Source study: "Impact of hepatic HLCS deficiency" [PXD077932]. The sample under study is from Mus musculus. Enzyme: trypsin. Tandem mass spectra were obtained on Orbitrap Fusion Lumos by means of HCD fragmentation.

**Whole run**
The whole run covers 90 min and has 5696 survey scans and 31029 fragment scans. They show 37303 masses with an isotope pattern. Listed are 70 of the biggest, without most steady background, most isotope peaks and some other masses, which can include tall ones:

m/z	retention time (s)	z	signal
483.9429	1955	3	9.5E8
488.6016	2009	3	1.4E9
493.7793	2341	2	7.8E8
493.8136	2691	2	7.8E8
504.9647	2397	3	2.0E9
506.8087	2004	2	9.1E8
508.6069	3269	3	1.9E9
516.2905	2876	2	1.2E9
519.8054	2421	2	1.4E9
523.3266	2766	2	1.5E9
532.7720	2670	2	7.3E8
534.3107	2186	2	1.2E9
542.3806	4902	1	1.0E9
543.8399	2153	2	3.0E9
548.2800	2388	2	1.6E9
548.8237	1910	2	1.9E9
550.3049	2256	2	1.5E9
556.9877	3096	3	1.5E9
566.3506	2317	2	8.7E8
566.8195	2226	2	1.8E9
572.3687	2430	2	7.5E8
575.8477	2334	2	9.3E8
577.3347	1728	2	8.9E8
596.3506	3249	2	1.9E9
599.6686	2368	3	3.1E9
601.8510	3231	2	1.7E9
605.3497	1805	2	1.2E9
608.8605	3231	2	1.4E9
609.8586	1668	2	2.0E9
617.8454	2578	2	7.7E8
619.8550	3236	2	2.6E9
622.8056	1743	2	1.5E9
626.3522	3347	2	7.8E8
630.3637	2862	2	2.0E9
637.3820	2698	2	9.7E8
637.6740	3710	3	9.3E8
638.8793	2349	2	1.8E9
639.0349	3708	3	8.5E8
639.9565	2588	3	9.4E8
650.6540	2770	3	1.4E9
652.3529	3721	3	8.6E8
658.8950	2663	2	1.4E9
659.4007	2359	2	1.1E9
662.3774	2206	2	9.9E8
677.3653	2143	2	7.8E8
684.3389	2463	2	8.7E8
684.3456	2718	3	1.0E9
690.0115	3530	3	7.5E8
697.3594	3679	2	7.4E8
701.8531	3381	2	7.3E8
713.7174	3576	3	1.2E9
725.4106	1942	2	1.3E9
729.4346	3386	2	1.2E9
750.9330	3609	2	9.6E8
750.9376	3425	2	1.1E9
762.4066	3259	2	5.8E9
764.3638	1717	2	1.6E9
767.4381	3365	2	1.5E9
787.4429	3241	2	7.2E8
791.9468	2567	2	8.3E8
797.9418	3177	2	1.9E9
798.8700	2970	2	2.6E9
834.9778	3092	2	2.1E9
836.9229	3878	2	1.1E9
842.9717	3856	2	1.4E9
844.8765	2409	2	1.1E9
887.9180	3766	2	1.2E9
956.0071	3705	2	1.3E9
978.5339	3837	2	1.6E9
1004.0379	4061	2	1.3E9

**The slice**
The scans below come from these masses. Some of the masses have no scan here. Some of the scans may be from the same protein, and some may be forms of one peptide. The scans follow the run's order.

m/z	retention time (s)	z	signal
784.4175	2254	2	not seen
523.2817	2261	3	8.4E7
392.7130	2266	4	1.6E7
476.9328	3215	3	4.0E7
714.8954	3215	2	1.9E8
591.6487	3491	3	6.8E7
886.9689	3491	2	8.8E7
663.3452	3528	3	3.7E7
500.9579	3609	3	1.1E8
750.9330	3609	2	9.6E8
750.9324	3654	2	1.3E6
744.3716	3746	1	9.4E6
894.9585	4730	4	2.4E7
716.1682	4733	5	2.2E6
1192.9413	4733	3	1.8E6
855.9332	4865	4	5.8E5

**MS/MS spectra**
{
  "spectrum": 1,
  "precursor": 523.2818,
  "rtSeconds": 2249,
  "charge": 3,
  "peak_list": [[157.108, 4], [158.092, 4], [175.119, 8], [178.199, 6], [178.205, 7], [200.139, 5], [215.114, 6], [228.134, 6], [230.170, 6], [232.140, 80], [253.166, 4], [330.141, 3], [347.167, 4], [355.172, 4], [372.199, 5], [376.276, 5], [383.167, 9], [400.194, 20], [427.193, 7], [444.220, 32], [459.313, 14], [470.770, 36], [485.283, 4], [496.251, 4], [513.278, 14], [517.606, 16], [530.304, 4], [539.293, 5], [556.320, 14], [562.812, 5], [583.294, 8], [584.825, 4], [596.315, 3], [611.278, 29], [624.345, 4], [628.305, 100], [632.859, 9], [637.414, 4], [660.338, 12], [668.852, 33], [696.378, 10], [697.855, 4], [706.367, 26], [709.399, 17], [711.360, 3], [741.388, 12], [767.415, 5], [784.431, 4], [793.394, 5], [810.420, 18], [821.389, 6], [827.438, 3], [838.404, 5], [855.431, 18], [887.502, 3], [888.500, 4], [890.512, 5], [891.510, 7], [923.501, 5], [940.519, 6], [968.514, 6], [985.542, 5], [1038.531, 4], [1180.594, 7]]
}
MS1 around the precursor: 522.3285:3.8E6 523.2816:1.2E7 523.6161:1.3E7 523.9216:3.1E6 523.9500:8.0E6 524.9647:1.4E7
Matched peaks:
- 157.108: y1-H2O
- 158.092: y1-NH3
- 175.119: y1
- 200.139: internal-IN-CO
- 215.114: y2-NH3
- 228.134: internal-IN
- 232.140: y2
- 330.141: y3-NH3
- 347.167: y3
- 372.199: a4
- 383.167: b4-NH3
- 400.194: b4
- 427.193: y4-NH3
- 444.220: y4
- 470.770: y8 2+
- 485.283: a5
- 496.251: b5-NH3
- 513.278: b5
- 517.606: prec-NH3 3+
- 562.812: b10 2+
- 583.294: y5-NH3
- 584.825: y10 2+
- 611.278: b6-NH3
- 628.305: b6
- 660.338: b12-NH3 2+
- 668.852: b12 2+
- 696.378: y6-NH3
- 697.855: y13-NH3 2+
- 706.367: y13 2+
- 741.388: b7
- 810.420: y7-NH3
- 827.438: a8
- 838.404: b8-NH3
- 855.431: b8
- 923.501: y8-NH3
- 940.519: a9
- 968.514: b9
- 1038.531: y9-NH3
Proposed peptide: RGGELDINLRPDGR, probability 0.99

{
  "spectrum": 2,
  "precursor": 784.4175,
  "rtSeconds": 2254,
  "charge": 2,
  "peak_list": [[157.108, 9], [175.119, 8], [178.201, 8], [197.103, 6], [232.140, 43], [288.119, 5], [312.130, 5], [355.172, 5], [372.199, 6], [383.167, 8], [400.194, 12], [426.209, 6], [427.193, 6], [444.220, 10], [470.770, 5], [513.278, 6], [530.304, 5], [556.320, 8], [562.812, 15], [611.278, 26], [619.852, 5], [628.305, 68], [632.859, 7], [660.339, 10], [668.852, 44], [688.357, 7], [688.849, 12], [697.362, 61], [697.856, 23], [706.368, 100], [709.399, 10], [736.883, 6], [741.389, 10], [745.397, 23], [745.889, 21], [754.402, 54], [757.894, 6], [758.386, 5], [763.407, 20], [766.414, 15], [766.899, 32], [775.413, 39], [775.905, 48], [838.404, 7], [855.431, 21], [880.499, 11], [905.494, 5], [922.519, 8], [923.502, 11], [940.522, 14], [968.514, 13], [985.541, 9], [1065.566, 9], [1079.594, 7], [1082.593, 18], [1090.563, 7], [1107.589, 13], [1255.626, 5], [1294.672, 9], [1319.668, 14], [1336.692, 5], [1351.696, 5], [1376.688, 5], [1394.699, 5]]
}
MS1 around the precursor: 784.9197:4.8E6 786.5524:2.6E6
The same neutral mass as scan 1, at another charge and at about the same time. Recurring here: scan 1's b9, b10 2+, b12 2+, y1, y2, y4, y8 2+ and y13 2+.
Matched peaks:
- 157.108: y1-H2O
- 175.119: y1
- 197.103: b2-NH3
- 232.140: y2
- 372.199: a4
- 383.167: b4-NH3
- 400.194: b4
- 426.209: y4-H2O
- 427.193: y4-NH3
- 444.220: y4
- 470.770: y8 2+
- 513.278: b5
- 562.812: b10 2+
- 611.278: b6-NH3
- 628.305: b6
- 660.339: b12-NH3 2+
- 668.852: b12 2+
- 688.357: b13-H2O 2+
- 688.849: b13-NH3 2+
- 697.362: b13 2+
- 697.856: y13-NH3 2+
- 706.368: y13 2+
- 741.389: b7
- 775.413: prec-H2O 2+
- 775.905: prec-NH3 2+
- 838.404: b8-NH3
- 855.431: b8
- 922.519: y8-H2O
- 923.502: y8-NH3
- 940.522: a9
- 968.514: b9
- 1107.589: b10-NH3
- 1319.668: b12-NH3
- 1336.692: b12
- 1376.688: b13-NH3
- 1394.699: y13-NH3
Proposed peptide: RGGELDINLRPDGR, probability 0.99

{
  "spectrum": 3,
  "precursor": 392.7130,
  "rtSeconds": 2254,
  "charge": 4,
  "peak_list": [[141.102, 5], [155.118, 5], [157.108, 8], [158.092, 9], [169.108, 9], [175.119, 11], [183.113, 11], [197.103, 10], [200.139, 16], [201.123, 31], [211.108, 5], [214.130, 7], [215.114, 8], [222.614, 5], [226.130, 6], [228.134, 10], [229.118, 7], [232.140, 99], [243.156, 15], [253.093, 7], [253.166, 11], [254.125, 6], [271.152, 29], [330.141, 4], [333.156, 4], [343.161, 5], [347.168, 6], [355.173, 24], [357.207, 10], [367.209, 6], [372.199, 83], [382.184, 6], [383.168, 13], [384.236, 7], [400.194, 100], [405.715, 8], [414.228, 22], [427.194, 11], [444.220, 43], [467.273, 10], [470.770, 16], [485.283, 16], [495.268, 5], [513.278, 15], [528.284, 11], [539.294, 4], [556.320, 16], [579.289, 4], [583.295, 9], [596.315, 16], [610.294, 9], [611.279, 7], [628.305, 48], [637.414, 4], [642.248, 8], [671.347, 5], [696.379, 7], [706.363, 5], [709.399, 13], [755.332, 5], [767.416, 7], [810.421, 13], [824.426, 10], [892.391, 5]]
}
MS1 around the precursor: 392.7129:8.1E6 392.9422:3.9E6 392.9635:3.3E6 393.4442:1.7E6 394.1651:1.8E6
The same neutral mass as scan 1, at another charge and at about the same time. Recurring here: scan 1's b5, b6, y1, y2, y3, y4, y8 2+ and y13 2+.
Matched peaks:
- 157.108: y1-H2O
- 158.092: y1-NH3
- 175.119: y1
- 197.103: b2-NH3
- 200.139: internal-IN-CO
- 201.123: internal-LD-CO
- 214.130: b2
- 215.114: y2-NH3
- 222.614: y4 2+
- 228.134: internal-IN
- 229.118: internal-LD
- 232.140: y2
- 243.156: a3
- 254.125: b3-NH3
- 271.152: b3
- 330.141: y3-NH3
- 343.161: internal-DIN
- 347.168: y3
- 357.207: y6 2+
- 372.199: a4
- 382.184: b4-H2O
- 383.168: b4-NH3
- 384.236: internal-NLR
- 400.194: b4
- 405.715: y7-NH3 2+
- 414.228: y7 2+
- 427.194: y4-NH3
- 444.220: y4
- 470.770: y8 2+
- 485.283: a5
- 495.268: b5-H2O
- 513.278: b5
- 528.284: y9 2+
- 583.295: y5-NH3
- 610.294: b6-H2O
- 611.279: b6-NH3
- 628.305: b6
- 696.379: y6-NH3
- 706.363: y13 2+
- 810.421: y7-NH3
Proposed peptide: RGGELDINLRPDGR, probability 0.99

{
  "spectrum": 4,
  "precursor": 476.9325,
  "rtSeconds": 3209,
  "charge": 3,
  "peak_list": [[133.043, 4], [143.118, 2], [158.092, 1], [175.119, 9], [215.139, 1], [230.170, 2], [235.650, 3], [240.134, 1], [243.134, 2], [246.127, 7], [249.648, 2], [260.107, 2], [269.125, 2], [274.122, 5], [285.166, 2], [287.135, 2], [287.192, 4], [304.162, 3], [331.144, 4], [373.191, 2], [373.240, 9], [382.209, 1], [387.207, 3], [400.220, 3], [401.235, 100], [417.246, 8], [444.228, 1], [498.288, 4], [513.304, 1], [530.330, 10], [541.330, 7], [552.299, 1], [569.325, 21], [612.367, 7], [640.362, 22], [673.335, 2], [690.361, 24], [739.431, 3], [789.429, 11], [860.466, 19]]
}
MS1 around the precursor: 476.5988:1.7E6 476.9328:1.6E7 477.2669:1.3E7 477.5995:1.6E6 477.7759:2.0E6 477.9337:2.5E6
Matched peaks:
- 133.043: C(cam) immonium
- 158.092: y1-NH3
- 175.119: y1
- 215.139: internal-LE-CO
- 230.170: cleaved tag
- 240.134: internal-PAA
- 243.134: internal-LE
- 246.127: internal-C(cam)L-CO
- 260.107: internal-VC(cam)
- 274.122: internal-C(cam)L
- 287.135: y2-NH3
- 287.192: b1
- 304.162: y2
- 331.144: internal-AVC(cam)
- 373.191: internal-VC(cam)L
- 373.240: a2
- 387.207: internal-C(cam)LL
- 400.220: y3-NH3
- 401.235: b2
- 417.246: y3
- 444.228: internal-AVC(cam)L
- 498.288: b3
- 513.304: y4-NH3
- 530.330: y4
- 541.330: a4
- 552.299: b4-NH3
- 569.325: b4
- 612.367: a5
- 640.362: b5
- 673.335: y5-NH3
- 690.361: y5
- 739.431: b6
- 789.429: y6
- 860.466: y7
Proposed peptide: (tmt)-GNPAAVC(cam)LLER, probability 0.99

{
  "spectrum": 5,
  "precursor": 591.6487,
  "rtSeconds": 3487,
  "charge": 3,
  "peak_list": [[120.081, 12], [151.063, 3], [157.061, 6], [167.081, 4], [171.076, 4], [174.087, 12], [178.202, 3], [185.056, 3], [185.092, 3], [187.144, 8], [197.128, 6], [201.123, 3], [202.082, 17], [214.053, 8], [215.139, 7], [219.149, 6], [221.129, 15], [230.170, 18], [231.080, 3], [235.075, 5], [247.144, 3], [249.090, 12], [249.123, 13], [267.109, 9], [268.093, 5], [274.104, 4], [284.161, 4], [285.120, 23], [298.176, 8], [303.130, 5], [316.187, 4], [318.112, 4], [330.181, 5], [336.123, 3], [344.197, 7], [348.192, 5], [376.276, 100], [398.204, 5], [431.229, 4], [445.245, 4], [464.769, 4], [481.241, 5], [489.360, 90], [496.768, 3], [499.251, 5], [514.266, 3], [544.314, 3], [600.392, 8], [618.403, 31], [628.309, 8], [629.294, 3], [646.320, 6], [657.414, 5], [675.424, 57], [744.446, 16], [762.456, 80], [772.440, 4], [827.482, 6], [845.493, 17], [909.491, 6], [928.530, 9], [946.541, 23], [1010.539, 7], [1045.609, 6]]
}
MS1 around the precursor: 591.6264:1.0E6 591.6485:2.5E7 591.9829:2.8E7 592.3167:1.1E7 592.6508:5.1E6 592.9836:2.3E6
Matched peaks:
- 120.081: F immonium
- 174.087: a2
- 185.056: b2-NH3
- 187.144: internal-TL-CO
- 197.128: internal-TL-H2O
- 201.123: internal-VT
- 202.082: b2
- 215.139: internal-TL
- 219.149: internal-FV-CO
- 221.129: internal-TF-CO
- 230.170: cleaved tag
- 231.080: internal-TM(ox)-H2O
- 235.075: internal-M(ox)S
- 247.144: internal-FV
- 249.090: internal-TM(ox)
- 249.123: internal-TF
- 274.104: internal-SGE
- 285.120: b3-H2O
- 298.176: internal-TLT-H2O
- 303.130: b3
- 316.187: internal-TLT
- 318.112: internal-TM(ox)S-H2O
- 330.181: internal-TFV-H2O
- 336.123: internal-TM(ox)S
- 348.192: internal-TFV
- 376.276: y1
- 398.204: b4-H2O
- 489.360: y2
- 496.768: y7-H2O 2+
- 499.251: b5-H2O
- 600.392: y3-H2O
- 618.403: y3
- 646.320: b6-H2O
- 657.414: y4-H2O
- 675.424: y4
- 744.446: y5-H2O
- 762.456: y5
- 845.493: y6-CH4SO
- 909.491: y6
- 946.541: y7-CH4SO
- 1010.539: y7
- 1045.609: y8-CH4SO
Proposed peptide: NSTLTFVTM(ox)SGELK(tmt), probability 0.99

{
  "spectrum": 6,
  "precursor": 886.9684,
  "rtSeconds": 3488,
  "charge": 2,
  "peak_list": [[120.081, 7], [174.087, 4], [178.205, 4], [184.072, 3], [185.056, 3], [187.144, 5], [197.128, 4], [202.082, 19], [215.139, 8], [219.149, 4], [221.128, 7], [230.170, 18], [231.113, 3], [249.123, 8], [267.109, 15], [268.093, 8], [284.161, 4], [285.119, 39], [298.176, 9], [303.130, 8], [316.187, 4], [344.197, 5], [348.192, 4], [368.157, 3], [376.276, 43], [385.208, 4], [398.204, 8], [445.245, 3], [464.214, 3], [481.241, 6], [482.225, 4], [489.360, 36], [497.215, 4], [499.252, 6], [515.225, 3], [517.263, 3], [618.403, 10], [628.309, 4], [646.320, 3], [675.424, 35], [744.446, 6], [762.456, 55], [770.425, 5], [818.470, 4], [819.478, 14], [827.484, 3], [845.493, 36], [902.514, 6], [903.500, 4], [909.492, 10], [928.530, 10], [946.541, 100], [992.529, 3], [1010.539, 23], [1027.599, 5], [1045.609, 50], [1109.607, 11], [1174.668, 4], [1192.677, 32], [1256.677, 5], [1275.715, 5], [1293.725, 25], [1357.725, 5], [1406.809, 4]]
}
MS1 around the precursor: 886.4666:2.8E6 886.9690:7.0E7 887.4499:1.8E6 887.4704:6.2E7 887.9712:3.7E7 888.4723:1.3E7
Same neutral mass as scan 5, at another charge and at about the same time. The peaks in common include scan 5's b3, y1, y2, y3, y4, y5, y6 and y7.
Matched peaks:
- 120.081: F immonium
- 174.087: a2
- 184.072: b2-H2O
- 185.056: b2-NH3
- 187.144: internal-TL-CO
- 197.128: internal-TL-H2O
- 202.082: b2
- 215.139: internal-TL
- 221.128: internal-TF-CO
- 230.170: cleaved tag
- 231.113: internal-TF-H2O
- 249.123: internal-TF
- 285.119: b3-H2O
- 298.176: internal-TLT-H2O
- 303.130: b3
- 316.187: internal-TLT
- 348.192: internal-TFV
- 376.276: y1
- 398.204: b4-H2O
- 489.360: y2
- 499.252: b5-H2O
- 517.263: b5
- 618.403: y3
- 646.320: b6-H2O
- 675.424: y4
- 744.446: y5-H2O
- 762.456: y5
- 845.493: y6-CH4SO
- 909.492: y6
- 946.541: y7-CH4SO
- 992.529: y7-H2O
- 1010.539: y7
- 1045.609: y8-CH4SO
- 1109.607: y8
- 1192.677: y9-CH4SO
- 1256.677: y9
- 1293.725: y10-CH4SO
- 1357.725: y10
- 1406.809: y11-CH4SO
Proposed peptide: NSTLTFVTM(ox)SGELK(tmt), probability 0.99

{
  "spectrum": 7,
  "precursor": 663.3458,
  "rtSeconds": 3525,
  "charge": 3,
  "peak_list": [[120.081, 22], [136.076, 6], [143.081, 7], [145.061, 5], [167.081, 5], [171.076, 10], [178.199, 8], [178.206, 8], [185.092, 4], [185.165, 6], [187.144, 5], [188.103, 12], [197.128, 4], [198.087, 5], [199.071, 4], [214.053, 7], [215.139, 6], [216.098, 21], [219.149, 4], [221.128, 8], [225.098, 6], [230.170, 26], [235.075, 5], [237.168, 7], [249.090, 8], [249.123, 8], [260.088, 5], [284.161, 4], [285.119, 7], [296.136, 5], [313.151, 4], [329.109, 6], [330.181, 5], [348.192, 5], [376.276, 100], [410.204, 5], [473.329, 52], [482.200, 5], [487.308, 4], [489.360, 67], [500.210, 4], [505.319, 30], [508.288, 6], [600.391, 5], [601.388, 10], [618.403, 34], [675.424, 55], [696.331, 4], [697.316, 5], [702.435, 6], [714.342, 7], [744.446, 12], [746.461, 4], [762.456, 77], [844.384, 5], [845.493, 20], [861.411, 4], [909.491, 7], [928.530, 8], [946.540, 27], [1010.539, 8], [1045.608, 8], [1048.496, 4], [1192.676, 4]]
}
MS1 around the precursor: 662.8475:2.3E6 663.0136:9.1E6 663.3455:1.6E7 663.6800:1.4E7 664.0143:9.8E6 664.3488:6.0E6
Against scan 5, this peptide measures about 215.09 Da heavier. Shared peaks include scan 5's y1, y2, y3, y4, y5, y6 and y7.
Matched peaks:
- 120.081: F immonium
- 145.061: internal-SG
- 187.144: internal-TL-CO
- 188.103: a2
- 197.128: internal-TL-H2O
- 198.087: b2-H2O
- 199.071: b2-NH3
- 215.139: internal-TL
- 216.098: b2
- 221.128: internal-TF-CO
- 230.170: cleaved tag
- 235.075: internal-M(ox)S
- 249.090: internal-TM(ox)
- 249.123: internal-TF
- 330.181: internal-TFV-H2O
- 348.192: internal-TFV
- 376.276: y1
- 489.360: y2
- 500.210: b5-H2O
- 600.391: y3-H2O
- 618.403: y3
- 675.424: y4
- 714.342: b7-H2O
- 744.446: y5-H2O
- 762.456: y5
- 845.493: y6-CH4SO
- 861.411: b8-H2O
- 909.491: y6
- 946.540: y7-CH4SO
- 1010.539: y7
- 1045.608: y8-CH4SO
- 1192.676: y9-CH4SO
Proposed peptide: NTNSTLTFVTM(ox)SGELK(tmt), probability 0.99

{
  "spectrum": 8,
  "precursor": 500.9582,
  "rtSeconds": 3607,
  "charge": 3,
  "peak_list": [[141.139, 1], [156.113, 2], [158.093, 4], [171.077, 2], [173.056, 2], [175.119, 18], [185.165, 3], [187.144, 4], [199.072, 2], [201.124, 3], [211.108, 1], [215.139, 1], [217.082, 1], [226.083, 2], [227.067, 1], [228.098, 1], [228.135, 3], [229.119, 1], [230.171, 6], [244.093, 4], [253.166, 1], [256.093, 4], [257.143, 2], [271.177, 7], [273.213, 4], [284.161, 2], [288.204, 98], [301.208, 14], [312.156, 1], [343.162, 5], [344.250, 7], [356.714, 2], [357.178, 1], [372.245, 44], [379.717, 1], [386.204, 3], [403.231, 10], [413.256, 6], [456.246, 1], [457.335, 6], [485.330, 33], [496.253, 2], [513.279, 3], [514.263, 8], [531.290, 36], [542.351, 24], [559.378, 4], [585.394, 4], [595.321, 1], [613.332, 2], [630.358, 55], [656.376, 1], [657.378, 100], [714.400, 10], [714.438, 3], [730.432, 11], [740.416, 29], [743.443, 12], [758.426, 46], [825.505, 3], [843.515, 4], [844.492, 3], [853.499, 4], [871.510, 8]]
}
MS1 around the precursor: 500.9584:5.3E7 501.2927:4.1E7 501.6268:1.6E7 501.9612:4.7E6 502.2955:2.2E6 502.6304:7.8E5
Matched peaks:
- 158.093: y1-NH3
- 173.056: internal-GD
- 175.119: y1
- 187.144: internal-TL-CO
- 199.072: internal-DT-H2O
- 201.124: internal-DI-CO
- 215.139: internal-TL
- 217.082: internal-DT
- 228.135: internal-VQ
- 229.119: internal-DI
- 230.171: cleaved tag
- 244.093: internal-QD
- 257.143: y4-H2O 2+
- 271.177: y2-NH3
- 273.213: a1
- 288.204: y2
- 301.208: b1
- 343.162: internal-VQD
- 344.250: a2
- 357.178: internal-QDI
- 372.245: b2
- 386.204: y3-NH3
- 403.231: y3
- 456.246: internal-LVQD
- 457.335: a3
- 485.330: b3
- 513.279: y4-H2O
- 514.263: y4-NH3
- 531.290: y4
- 542.351: b4
- 613.332: y5-NH3
- 630.358: y5
- 657.378: b5
- 730.432: a6
- 740.416: b6-H2O
- 743.443: y6
- 758.426: b6
- 843.515: a7
- 844.492: y7
- 853.499: b7-H2O
- 871.510: b7
Proposed peptide: (tmt)-AAIGDTLVQDIR, probability 0.99

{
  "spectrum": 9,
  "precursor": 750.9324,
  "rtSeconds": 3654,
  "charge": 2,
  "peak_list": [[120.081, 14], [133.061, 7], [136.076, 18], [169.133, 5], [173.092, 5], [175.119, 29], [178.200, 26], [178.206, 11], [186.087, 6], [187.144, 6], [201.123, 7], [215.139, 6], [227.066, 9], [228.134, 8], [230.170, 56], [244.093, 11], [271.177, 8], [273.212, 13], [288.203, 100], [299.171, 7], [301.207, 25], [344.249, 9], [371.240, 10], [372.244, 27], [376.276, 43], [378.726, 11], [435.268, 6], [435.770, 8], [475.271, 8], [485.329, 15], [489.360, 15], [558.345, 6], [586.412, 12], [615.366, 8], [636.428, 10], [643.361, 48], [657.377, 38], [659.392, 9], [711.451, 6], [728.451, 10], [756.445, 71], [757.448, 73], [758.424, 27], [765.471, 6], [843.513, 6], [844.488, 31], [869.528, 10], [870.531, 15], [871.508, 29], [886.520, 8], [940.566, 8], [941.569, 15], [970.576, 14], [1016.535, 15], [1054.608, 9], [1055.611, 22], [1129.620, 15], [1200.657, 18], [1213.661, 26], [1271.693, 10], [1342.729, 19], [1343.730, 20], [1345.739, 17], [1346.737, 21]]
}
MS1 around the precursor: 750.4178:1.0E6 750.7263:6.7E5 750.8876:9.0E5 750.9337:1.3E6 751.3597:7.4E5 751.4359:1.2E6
Same neutral mass as scan 8, in a different charge state. Shared peaks include scan 8's b2, b3, b5, b6, b7, y1, y2 and y7.
Matched peaks:
- 175.119: y1
- 230.170: cleaved tag
- 271.177: y2-NH3
- 273.212: a1
- 288.203: y2
- 301.207: b1
- 344.249: a2
- 372.244: b2
- 485.329: b3
- 657.377: b5
- 758.424: b6
- 843.513: a7
- 844.488: y7
- 871.508: b7
- 970.576: b8
- 1016.535: y9
- 1129.620: y10
- 1200.657: y11
- 1213.661: b10
Proposed peptide: (tmt)-AAIGDTLVQDIR, probability 0.99

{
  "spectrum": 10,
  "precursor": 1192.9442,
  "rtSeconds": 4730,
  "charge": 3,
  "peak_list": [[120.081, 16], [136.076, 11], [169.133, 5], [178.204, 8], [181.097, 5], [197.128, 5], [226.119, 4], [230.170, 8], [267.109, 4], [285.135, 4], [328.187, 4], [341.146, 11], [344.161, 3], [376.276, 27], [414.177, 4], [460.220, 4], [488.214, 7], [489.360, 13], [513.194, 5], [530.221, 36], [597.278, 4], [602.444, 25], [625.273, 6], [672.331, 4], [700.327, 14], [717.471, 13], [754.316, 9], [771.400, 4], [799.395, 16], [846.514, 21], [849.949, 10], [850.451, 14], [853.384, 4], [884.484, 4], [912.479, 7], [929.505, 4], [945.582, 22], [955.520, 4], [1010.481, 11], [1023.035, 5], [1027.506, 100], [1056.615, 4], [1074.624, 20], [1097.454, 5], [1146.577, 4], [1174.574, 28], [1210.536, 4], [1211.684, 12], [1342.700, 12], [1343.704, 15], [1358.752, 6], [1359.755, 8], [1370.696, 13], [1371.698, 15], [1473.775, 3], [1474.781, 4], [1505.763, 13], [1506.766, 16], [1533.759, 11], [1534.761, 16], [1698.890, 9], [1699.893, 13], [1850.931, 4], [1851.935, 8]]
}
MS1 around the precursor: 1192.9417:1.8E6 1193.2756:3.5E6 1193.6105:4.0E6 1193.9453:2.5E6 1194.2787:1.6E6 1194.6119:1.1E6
Matched peaks:
- 120.081: F immonium
- 136.076: Y immonium
- 169.133: internal-PV-CO
- 197.128: internal-PV
- 226.119: internal-PQ
- 230.170: cleaved tag
- 267.109: internal-HE
- 285.135: internal-FH
- 328.187: internal-VLD
- 341.146: internal-PQD
- 376.276: y1
- 414.177: internal-FHE
- 488.214: internal-FPQD
- 489.360: y2
- 513.194: b4-NH3
- 530.221: b4
- 602.444: y3
- 625.273: internal-PQDFH
- 672.331: a6
- 700.327: b6
- 717.471: y4
- 754.316: internal-PQDFHE
- 771.400: a7
- 799.395: b7
- 846.514: y5
- 849.949: y12 2+
- 850.451: y12 2+ isotope
- 884.484: a8
- 912.479: b8
- 945.582: y6
- 1010.481: b9-NH3
- 1027.506: b9
- 1056.615: y7-H2O
- 1074.624: y7
- 1146.577: a10
- 1174.574: b10
- 1211.684: y8
- 1342.700: a12
- 1343.704: a12 isotope
- 1358.752: y9
- 1359.755: y9 isotope
- 1370.696: b12
- 1371.698: b12 isotope
- 1473.775: y10
- 1474.781: y10 isotope
- 1505.763: a13
- 1506.766: a13 isotope
- 1533.759: b13
- 1534.761: b13 isotope
- 1698.890: y12
- 1699.893: y12 isotope
Proposed peptide: REEDGIVLDFPVYPTFPQDFHEVEDLIK(tmt), probability 0.99

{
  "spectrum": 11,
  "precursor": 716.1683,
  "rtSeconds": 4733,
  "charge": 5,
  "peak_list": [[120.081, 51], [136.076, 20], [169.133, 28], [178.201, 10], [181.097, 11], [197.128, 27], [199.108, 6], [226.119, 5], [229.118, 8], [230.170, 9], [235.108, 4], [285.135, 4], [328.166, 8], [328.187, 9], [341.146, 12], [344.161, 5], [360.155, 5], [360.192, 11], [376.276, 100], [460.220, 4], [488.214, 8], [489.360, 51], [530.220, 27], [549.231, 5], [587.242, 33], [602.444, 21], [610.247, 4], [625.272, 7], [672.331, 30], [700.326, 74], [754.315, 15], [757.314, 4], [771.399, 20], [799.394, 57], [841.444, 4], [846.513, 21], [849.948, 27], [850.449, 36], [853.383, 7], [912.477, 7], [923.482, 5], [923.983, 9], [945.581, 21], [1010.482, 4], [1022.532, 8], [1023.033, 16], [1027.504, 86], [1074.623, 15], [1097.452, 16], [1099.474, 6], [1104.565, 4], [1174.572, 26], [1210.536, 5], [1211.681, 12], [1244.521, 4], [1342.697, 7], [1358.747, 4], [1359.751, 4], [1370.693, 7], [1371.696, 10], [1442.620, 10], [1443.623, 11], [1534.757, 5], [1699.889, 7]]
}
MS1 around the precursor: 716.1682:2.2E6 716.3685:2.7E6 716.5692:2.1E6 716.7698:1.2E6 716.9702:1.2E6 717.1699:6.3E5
The same neutral mass as scan 10, in a different charge state and at about the same time. Shared peaks include that scan's y2, y3, y5, y6, y7, y8, y9 and y12 2+.
Matched peaks:
- 120.081: F immonium
- 136.076: Y immonium
- 169.133: internal-PV-CO
- 181.097: internal-PT-H2O
- 197.128: internal-PV
- 199.108: internal-PT
- 226.119: internal-PQ
- 229.118: internal-LD
- 230.170: cleaved tag
- 285.135: internal-FH
- 328.187: internal-VLD
- 341.146: internal-PQD
- 360.155: internal-DFP
- 360.192: internal-PVY
- 376.276: y1
- 488.214: internal-FPQD
- 489.360: y2
- 530.220: b4
- 587.242: b5
- 602.444: y3
- 625.272: internal-PQDFH
- 672.331: a6
- 700.326: b6
- 754.315: internal-PQDFHE
- 771.399: a7
- 799.394: b7
- 846.513: y5
- 849.948: y12 2+
- 850.449: y12 2+ isotope
- 912.477: b8
- 923.482: y13 2+
- 923.983: y13 2+ isotope
- 945.581: y6
- 1010.482: b9-NH3
- 1022.532: y15 2+
- 1023.033: y15 2+ isotope
- 1027.504: b9
- 1074.623: y7
- 1174.572: b10
- 1211.681: y8
- 1342.697: a12
- 1358.747: y9
- 1359.751: y9 isotope
- 1370.693: b12
- 1371.696: b12 isotope
Proposed peptide: REEDGIVLDFPVYPTFPQDFHEVEDLIK(tmt), probability 0.99

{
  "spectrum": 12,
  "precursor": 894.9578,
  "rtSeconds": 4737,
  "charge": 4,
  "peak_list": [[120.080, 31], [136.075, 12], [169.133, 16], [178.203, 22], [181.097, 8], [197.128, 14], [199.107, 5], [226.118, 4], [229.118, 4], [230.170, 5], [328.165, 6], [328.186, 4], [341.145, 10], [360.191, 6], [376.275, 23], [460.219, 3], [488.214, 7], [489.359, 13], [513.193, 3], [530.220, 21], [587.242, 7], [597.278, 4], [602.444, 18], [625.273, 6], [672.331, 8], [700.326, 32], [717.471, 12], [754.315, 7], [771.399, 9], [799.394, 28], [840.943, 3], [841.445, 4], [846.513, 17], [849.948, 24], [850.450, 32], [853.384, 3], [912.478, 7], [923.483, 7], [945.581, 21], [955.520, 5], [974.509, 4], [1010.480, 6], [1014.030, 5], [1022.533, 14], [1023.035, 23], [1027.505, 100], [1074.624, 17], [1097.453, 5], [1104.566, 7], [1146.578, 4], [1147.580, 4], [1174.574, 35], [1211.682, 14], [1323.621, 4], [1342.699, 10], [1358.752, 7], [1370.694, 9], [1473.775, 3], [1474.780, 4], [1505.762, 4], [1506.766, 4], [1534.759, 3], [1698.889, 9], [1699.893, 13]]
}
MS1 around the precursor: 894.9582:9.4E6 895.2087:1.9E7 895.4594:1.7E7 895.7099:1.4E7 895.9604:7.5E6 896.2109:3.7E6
The same neutral mass as scan 11, in a different charge state and at about the same time. The peaks in common include that scan's y5, y6, y7, y8, y9, y12 2+, y13 2+ and y15 2+.
Matched peaks:
- 120.080: F immonium
- 136.075: Y immonium
- 169.133: internal-PV-CO
- 181.097: internal-PT-H2O
- 197.128: internal-PV
- 199.107: internal-PT
- 226.118: internal-PQ
- 229.118: internal-LD
- 230.170: cleaved tag
- 328.186: internal-VLD
- 341.145: internal-PQD
- 360.191: internal-PVY
- 376.275: y1
- 488.214: internal-FPQD
- 489.359: y2
- 513.193: b4-NH3
- 530.220: b4
- 587.242: b5
- 602.444: y3
- 625.273: internal-PQDFH
- 672.331: a6
- 700.326: b6
- 717.471: y4
- 754.315: internal-PQDFHE
- 771.399: a7
- 799.394: b7
- 840.943: y12-H2O 2+
- 841.445: y12-H2O 2+ isotope
- 846.513: y5
- 849.948: y12 2+
- 850.450: y12 2+ isotope
- 912.478: b8
- 923.483: y13 2+
- 945.581: y6
- 1010.480: b9-NH3
- 1022.533: y15 2+
- 1023.035: y15 2+ isotope
- 1027.505: b9
- 1074.624: y7
- 1146.578: a10
- 1147.580: a10 isotope
- 1174.574: b10
- 1211.682: y8
- 1342.699: a12
- 1358.752: y9
- 1370.694: b12
- 1473.775: y10
- 1474.780: y10 isotope
- 1698.889: y12
- 1699.893: y12 isotope
Proposed peptide: REEDGIVLDFPVYPTFPQDFHEVEDLIK(tmt), probability 0.99

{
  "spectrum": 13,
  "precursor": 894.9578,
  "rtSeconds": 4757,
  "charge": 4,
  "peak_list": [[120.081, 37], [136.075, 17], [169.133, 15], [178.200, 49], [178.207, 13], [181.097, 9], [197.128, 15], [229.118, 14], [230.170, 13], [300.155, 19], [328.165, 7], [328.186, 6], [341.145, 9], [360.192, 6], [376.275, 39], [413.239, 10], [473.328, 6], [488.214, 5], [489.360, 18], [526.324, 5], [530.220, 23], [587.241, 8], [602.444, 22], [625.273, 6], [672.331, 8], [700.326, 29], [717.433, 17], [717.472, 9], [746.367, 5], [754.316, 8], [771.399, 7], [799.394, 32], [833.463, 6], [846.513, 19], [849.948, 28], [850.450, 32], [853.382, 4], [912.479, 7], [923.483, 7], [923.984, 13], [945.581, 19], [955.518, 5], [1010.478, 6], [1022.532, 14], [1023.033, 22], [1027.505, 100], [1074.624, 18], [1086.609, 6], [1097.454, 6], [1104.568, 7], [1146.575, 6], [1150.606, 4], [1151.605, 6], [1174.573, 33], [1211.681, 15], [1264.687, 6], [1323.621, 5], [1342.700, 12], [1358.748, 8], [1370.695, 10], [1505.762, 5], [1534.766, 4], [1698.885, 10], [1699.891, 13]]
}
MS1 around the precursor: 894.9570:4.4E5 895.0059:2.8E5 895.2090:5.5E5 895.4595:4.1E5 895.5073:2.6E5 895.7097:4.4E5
Same precursor as scan 12 and at about the same time. Recurring here: that scan's y6, y7, y8, y9, y12, y12 2+, y13 2+ and y15 2+.
Matched peaks:
- 120.081: F immonium
- 136.075: Y immonium
- 169.133: internal-PV-CO
- 197.128: internal-PV
- 229.118: internal-LD
- 230.170: cleaved tag
- 328.186: internal-VLD
- 341.145: internal-PQD
- 360.192: internal-PVY
- 376.275: y1
- 488.214: internal-FPQD
- 489.360: y2
- 530.220: b4
- 587.241: b5
- 602.444: y3
- 625.273: internal-PQDFH
- 672.331: a6
- 700.326: b6
- 717.472: y4
- 754.316: internal-PQDFHE
- 771.399: a7
- 799.394: b7
- 846.513: y5
- 849.948: y12 2+
- 850.450: y12 2+ isotope
- 912.479: b8
- 923.483: y13 2+
- 923.984: y13 2+ isotope
- 945.581: y6
- 1010.478: b9-NH3
- 1022.532: y15 2+
- 1023.033: y15 2+ isotope
- 1027.505: b9
- 1074.624: y7
- 1146.575: a10
- 1174.573: b10
- 1211.681: y8
- 1342.700: a12
- 1358.748: y9
- 1370.695: b12
- 1698.885: y12
- 1699.891: y12 isotope
Proposed peptide: REEDGIVLDFPVYPTFPQDFHEVEDLIK(tmt), probability 0.99

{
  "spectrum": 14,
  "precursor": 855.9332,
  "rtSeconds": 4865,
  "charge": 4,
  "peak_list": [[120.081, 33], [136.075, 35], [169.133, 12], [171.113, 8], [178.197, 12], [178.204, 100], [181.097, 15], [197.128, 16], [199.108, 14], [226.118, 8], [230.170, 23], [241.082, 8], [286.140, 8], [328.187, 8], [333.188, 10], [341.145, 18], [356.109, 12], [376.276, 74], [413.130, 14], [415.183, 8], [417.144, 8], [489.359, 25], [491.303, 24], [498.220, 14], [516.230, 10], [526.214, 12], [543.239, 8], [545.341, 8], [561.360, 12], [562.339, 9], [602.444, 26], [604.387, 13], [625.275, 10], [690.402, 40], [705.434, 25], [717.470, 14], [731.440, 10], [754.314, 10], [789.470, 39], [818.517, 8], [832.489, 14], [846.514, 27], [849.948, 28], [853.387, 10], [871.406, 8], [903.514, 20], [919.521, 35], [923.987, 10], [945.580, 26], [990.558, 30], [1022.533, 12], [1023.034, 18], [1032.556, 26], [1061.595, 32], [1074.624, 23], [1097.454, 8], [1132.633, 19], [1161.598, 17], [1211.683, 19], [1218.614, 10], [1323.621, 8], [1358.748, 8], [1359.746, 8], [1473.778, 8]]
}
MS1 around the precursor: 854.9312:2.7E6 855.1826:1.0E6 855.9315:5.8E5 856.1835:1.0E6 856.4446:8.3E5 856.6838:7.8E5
Against scan 12, the neutral mass is about 156.10 Da lighter. The peaks in common include that scan's y5, y6, y7, y8, y9, y10, y12 2+ and y15 2+. Shifted by that mass: scan 12's b9 to 871.406 (b8 here).
Matched peaks:
- 120.081: F immonium
- 136.075: Y immonium
- 230.170: cleaved tag
- 241.082: b2-H2O
- 286.140: internal-DGI
- 328.187: internal-VLD
- 341.145: internal-PQD
- 356.109: b3-H2O
- 376.276: y1
- 413.130: b4-H2O
- 415.183: internal-EDGI
- 489.359: y2
- 526.214: b5-H2O
- 602.444: y3
- 625.275: internal-PQDFH
- 717.470: y4
- 754.314: internal-PQDFHE
- 846.514: y5
- 849.948: y12 2+
- 853.387: b8-H2O
- 871.406: b8
- 945.580: y6
- 1022.533: y15 2+
- 1023.034: y15 2+ isotope
- 1074.624: y7
- 1211.683: y8
- 1358.748: y9
- 1359.746: y9 isotope
- 1473.778: y10
Proposed peptide: EEDGIVLDFPVYPTFPQDFHEVEDLIK(tmt), probability 0.99

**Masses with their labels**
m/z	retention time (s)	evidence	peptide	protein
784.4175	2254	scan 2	RGGELDINLRPDGR	Pbld2
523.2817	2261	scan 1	RGGELDINLRPDGR	Pbld2
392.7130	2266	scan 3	RGGELDINLRPDGR	Pbld2
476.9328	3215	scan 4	(tmt)-GNPAAVC(cam)LLER	Pbld2 (or a close relative)
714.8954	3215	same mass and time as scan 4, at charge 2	(tmt)-GNPAAVC(cam)LLER	Pbld2 (or a close relative)
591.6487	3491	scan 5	NSTLTFVTM(ox)SGELK(tmt)	Pbld2 (or a close relative)
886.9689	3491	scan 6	NSTLTFVTM(ox)SGELK(tmt)	Pbld2 (or a close relative)
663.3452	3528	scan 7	NTNSTLTFVTM(ox)SGELK(tmt)	Pbld2
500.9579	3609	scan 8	(tmt)-AAIGDTLVQDIR	Pbld2 (or a close relative)
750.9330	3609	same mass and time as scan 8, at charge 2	(tmt)-AAIGDTLVQDIR	Pbld2 (or a close relative)
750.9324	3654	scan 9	(tmt)-AAIGDTLVQDIR	Pbld2 (or a close relative)
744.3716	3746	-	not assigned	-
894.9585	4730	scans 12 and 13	REEDGIVLDFPVYPTFPQDFHEVEDLIK(tmt)	Pbld2
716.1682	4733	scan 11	REEDGIVLDFPVYPTFPQDFHEVEDLIK(tmt)	Pbld2
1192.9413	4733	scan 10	REEDGIVLDFPVYPTFPQDFHEVEDLIK(tmt)	Pbld2
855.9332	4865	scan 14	EEDGIVLDFPVYPTFPQDFHEVEDLIK(tmt)	Pbld2

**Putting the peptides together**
- Scans 1, 2, 3, 4, 5, 6, 7, 8, 9, 10, 11, 12, 13 and 14: 7 peptides of Phenazine biosynthesis-like domain-containing protein 2 (Pbld2, Q9CXN7). These scans cover residues 18-28, 96-111, 114-153 and 258-271 of its 288 residues. 3 of the peptides could also come from a close relative.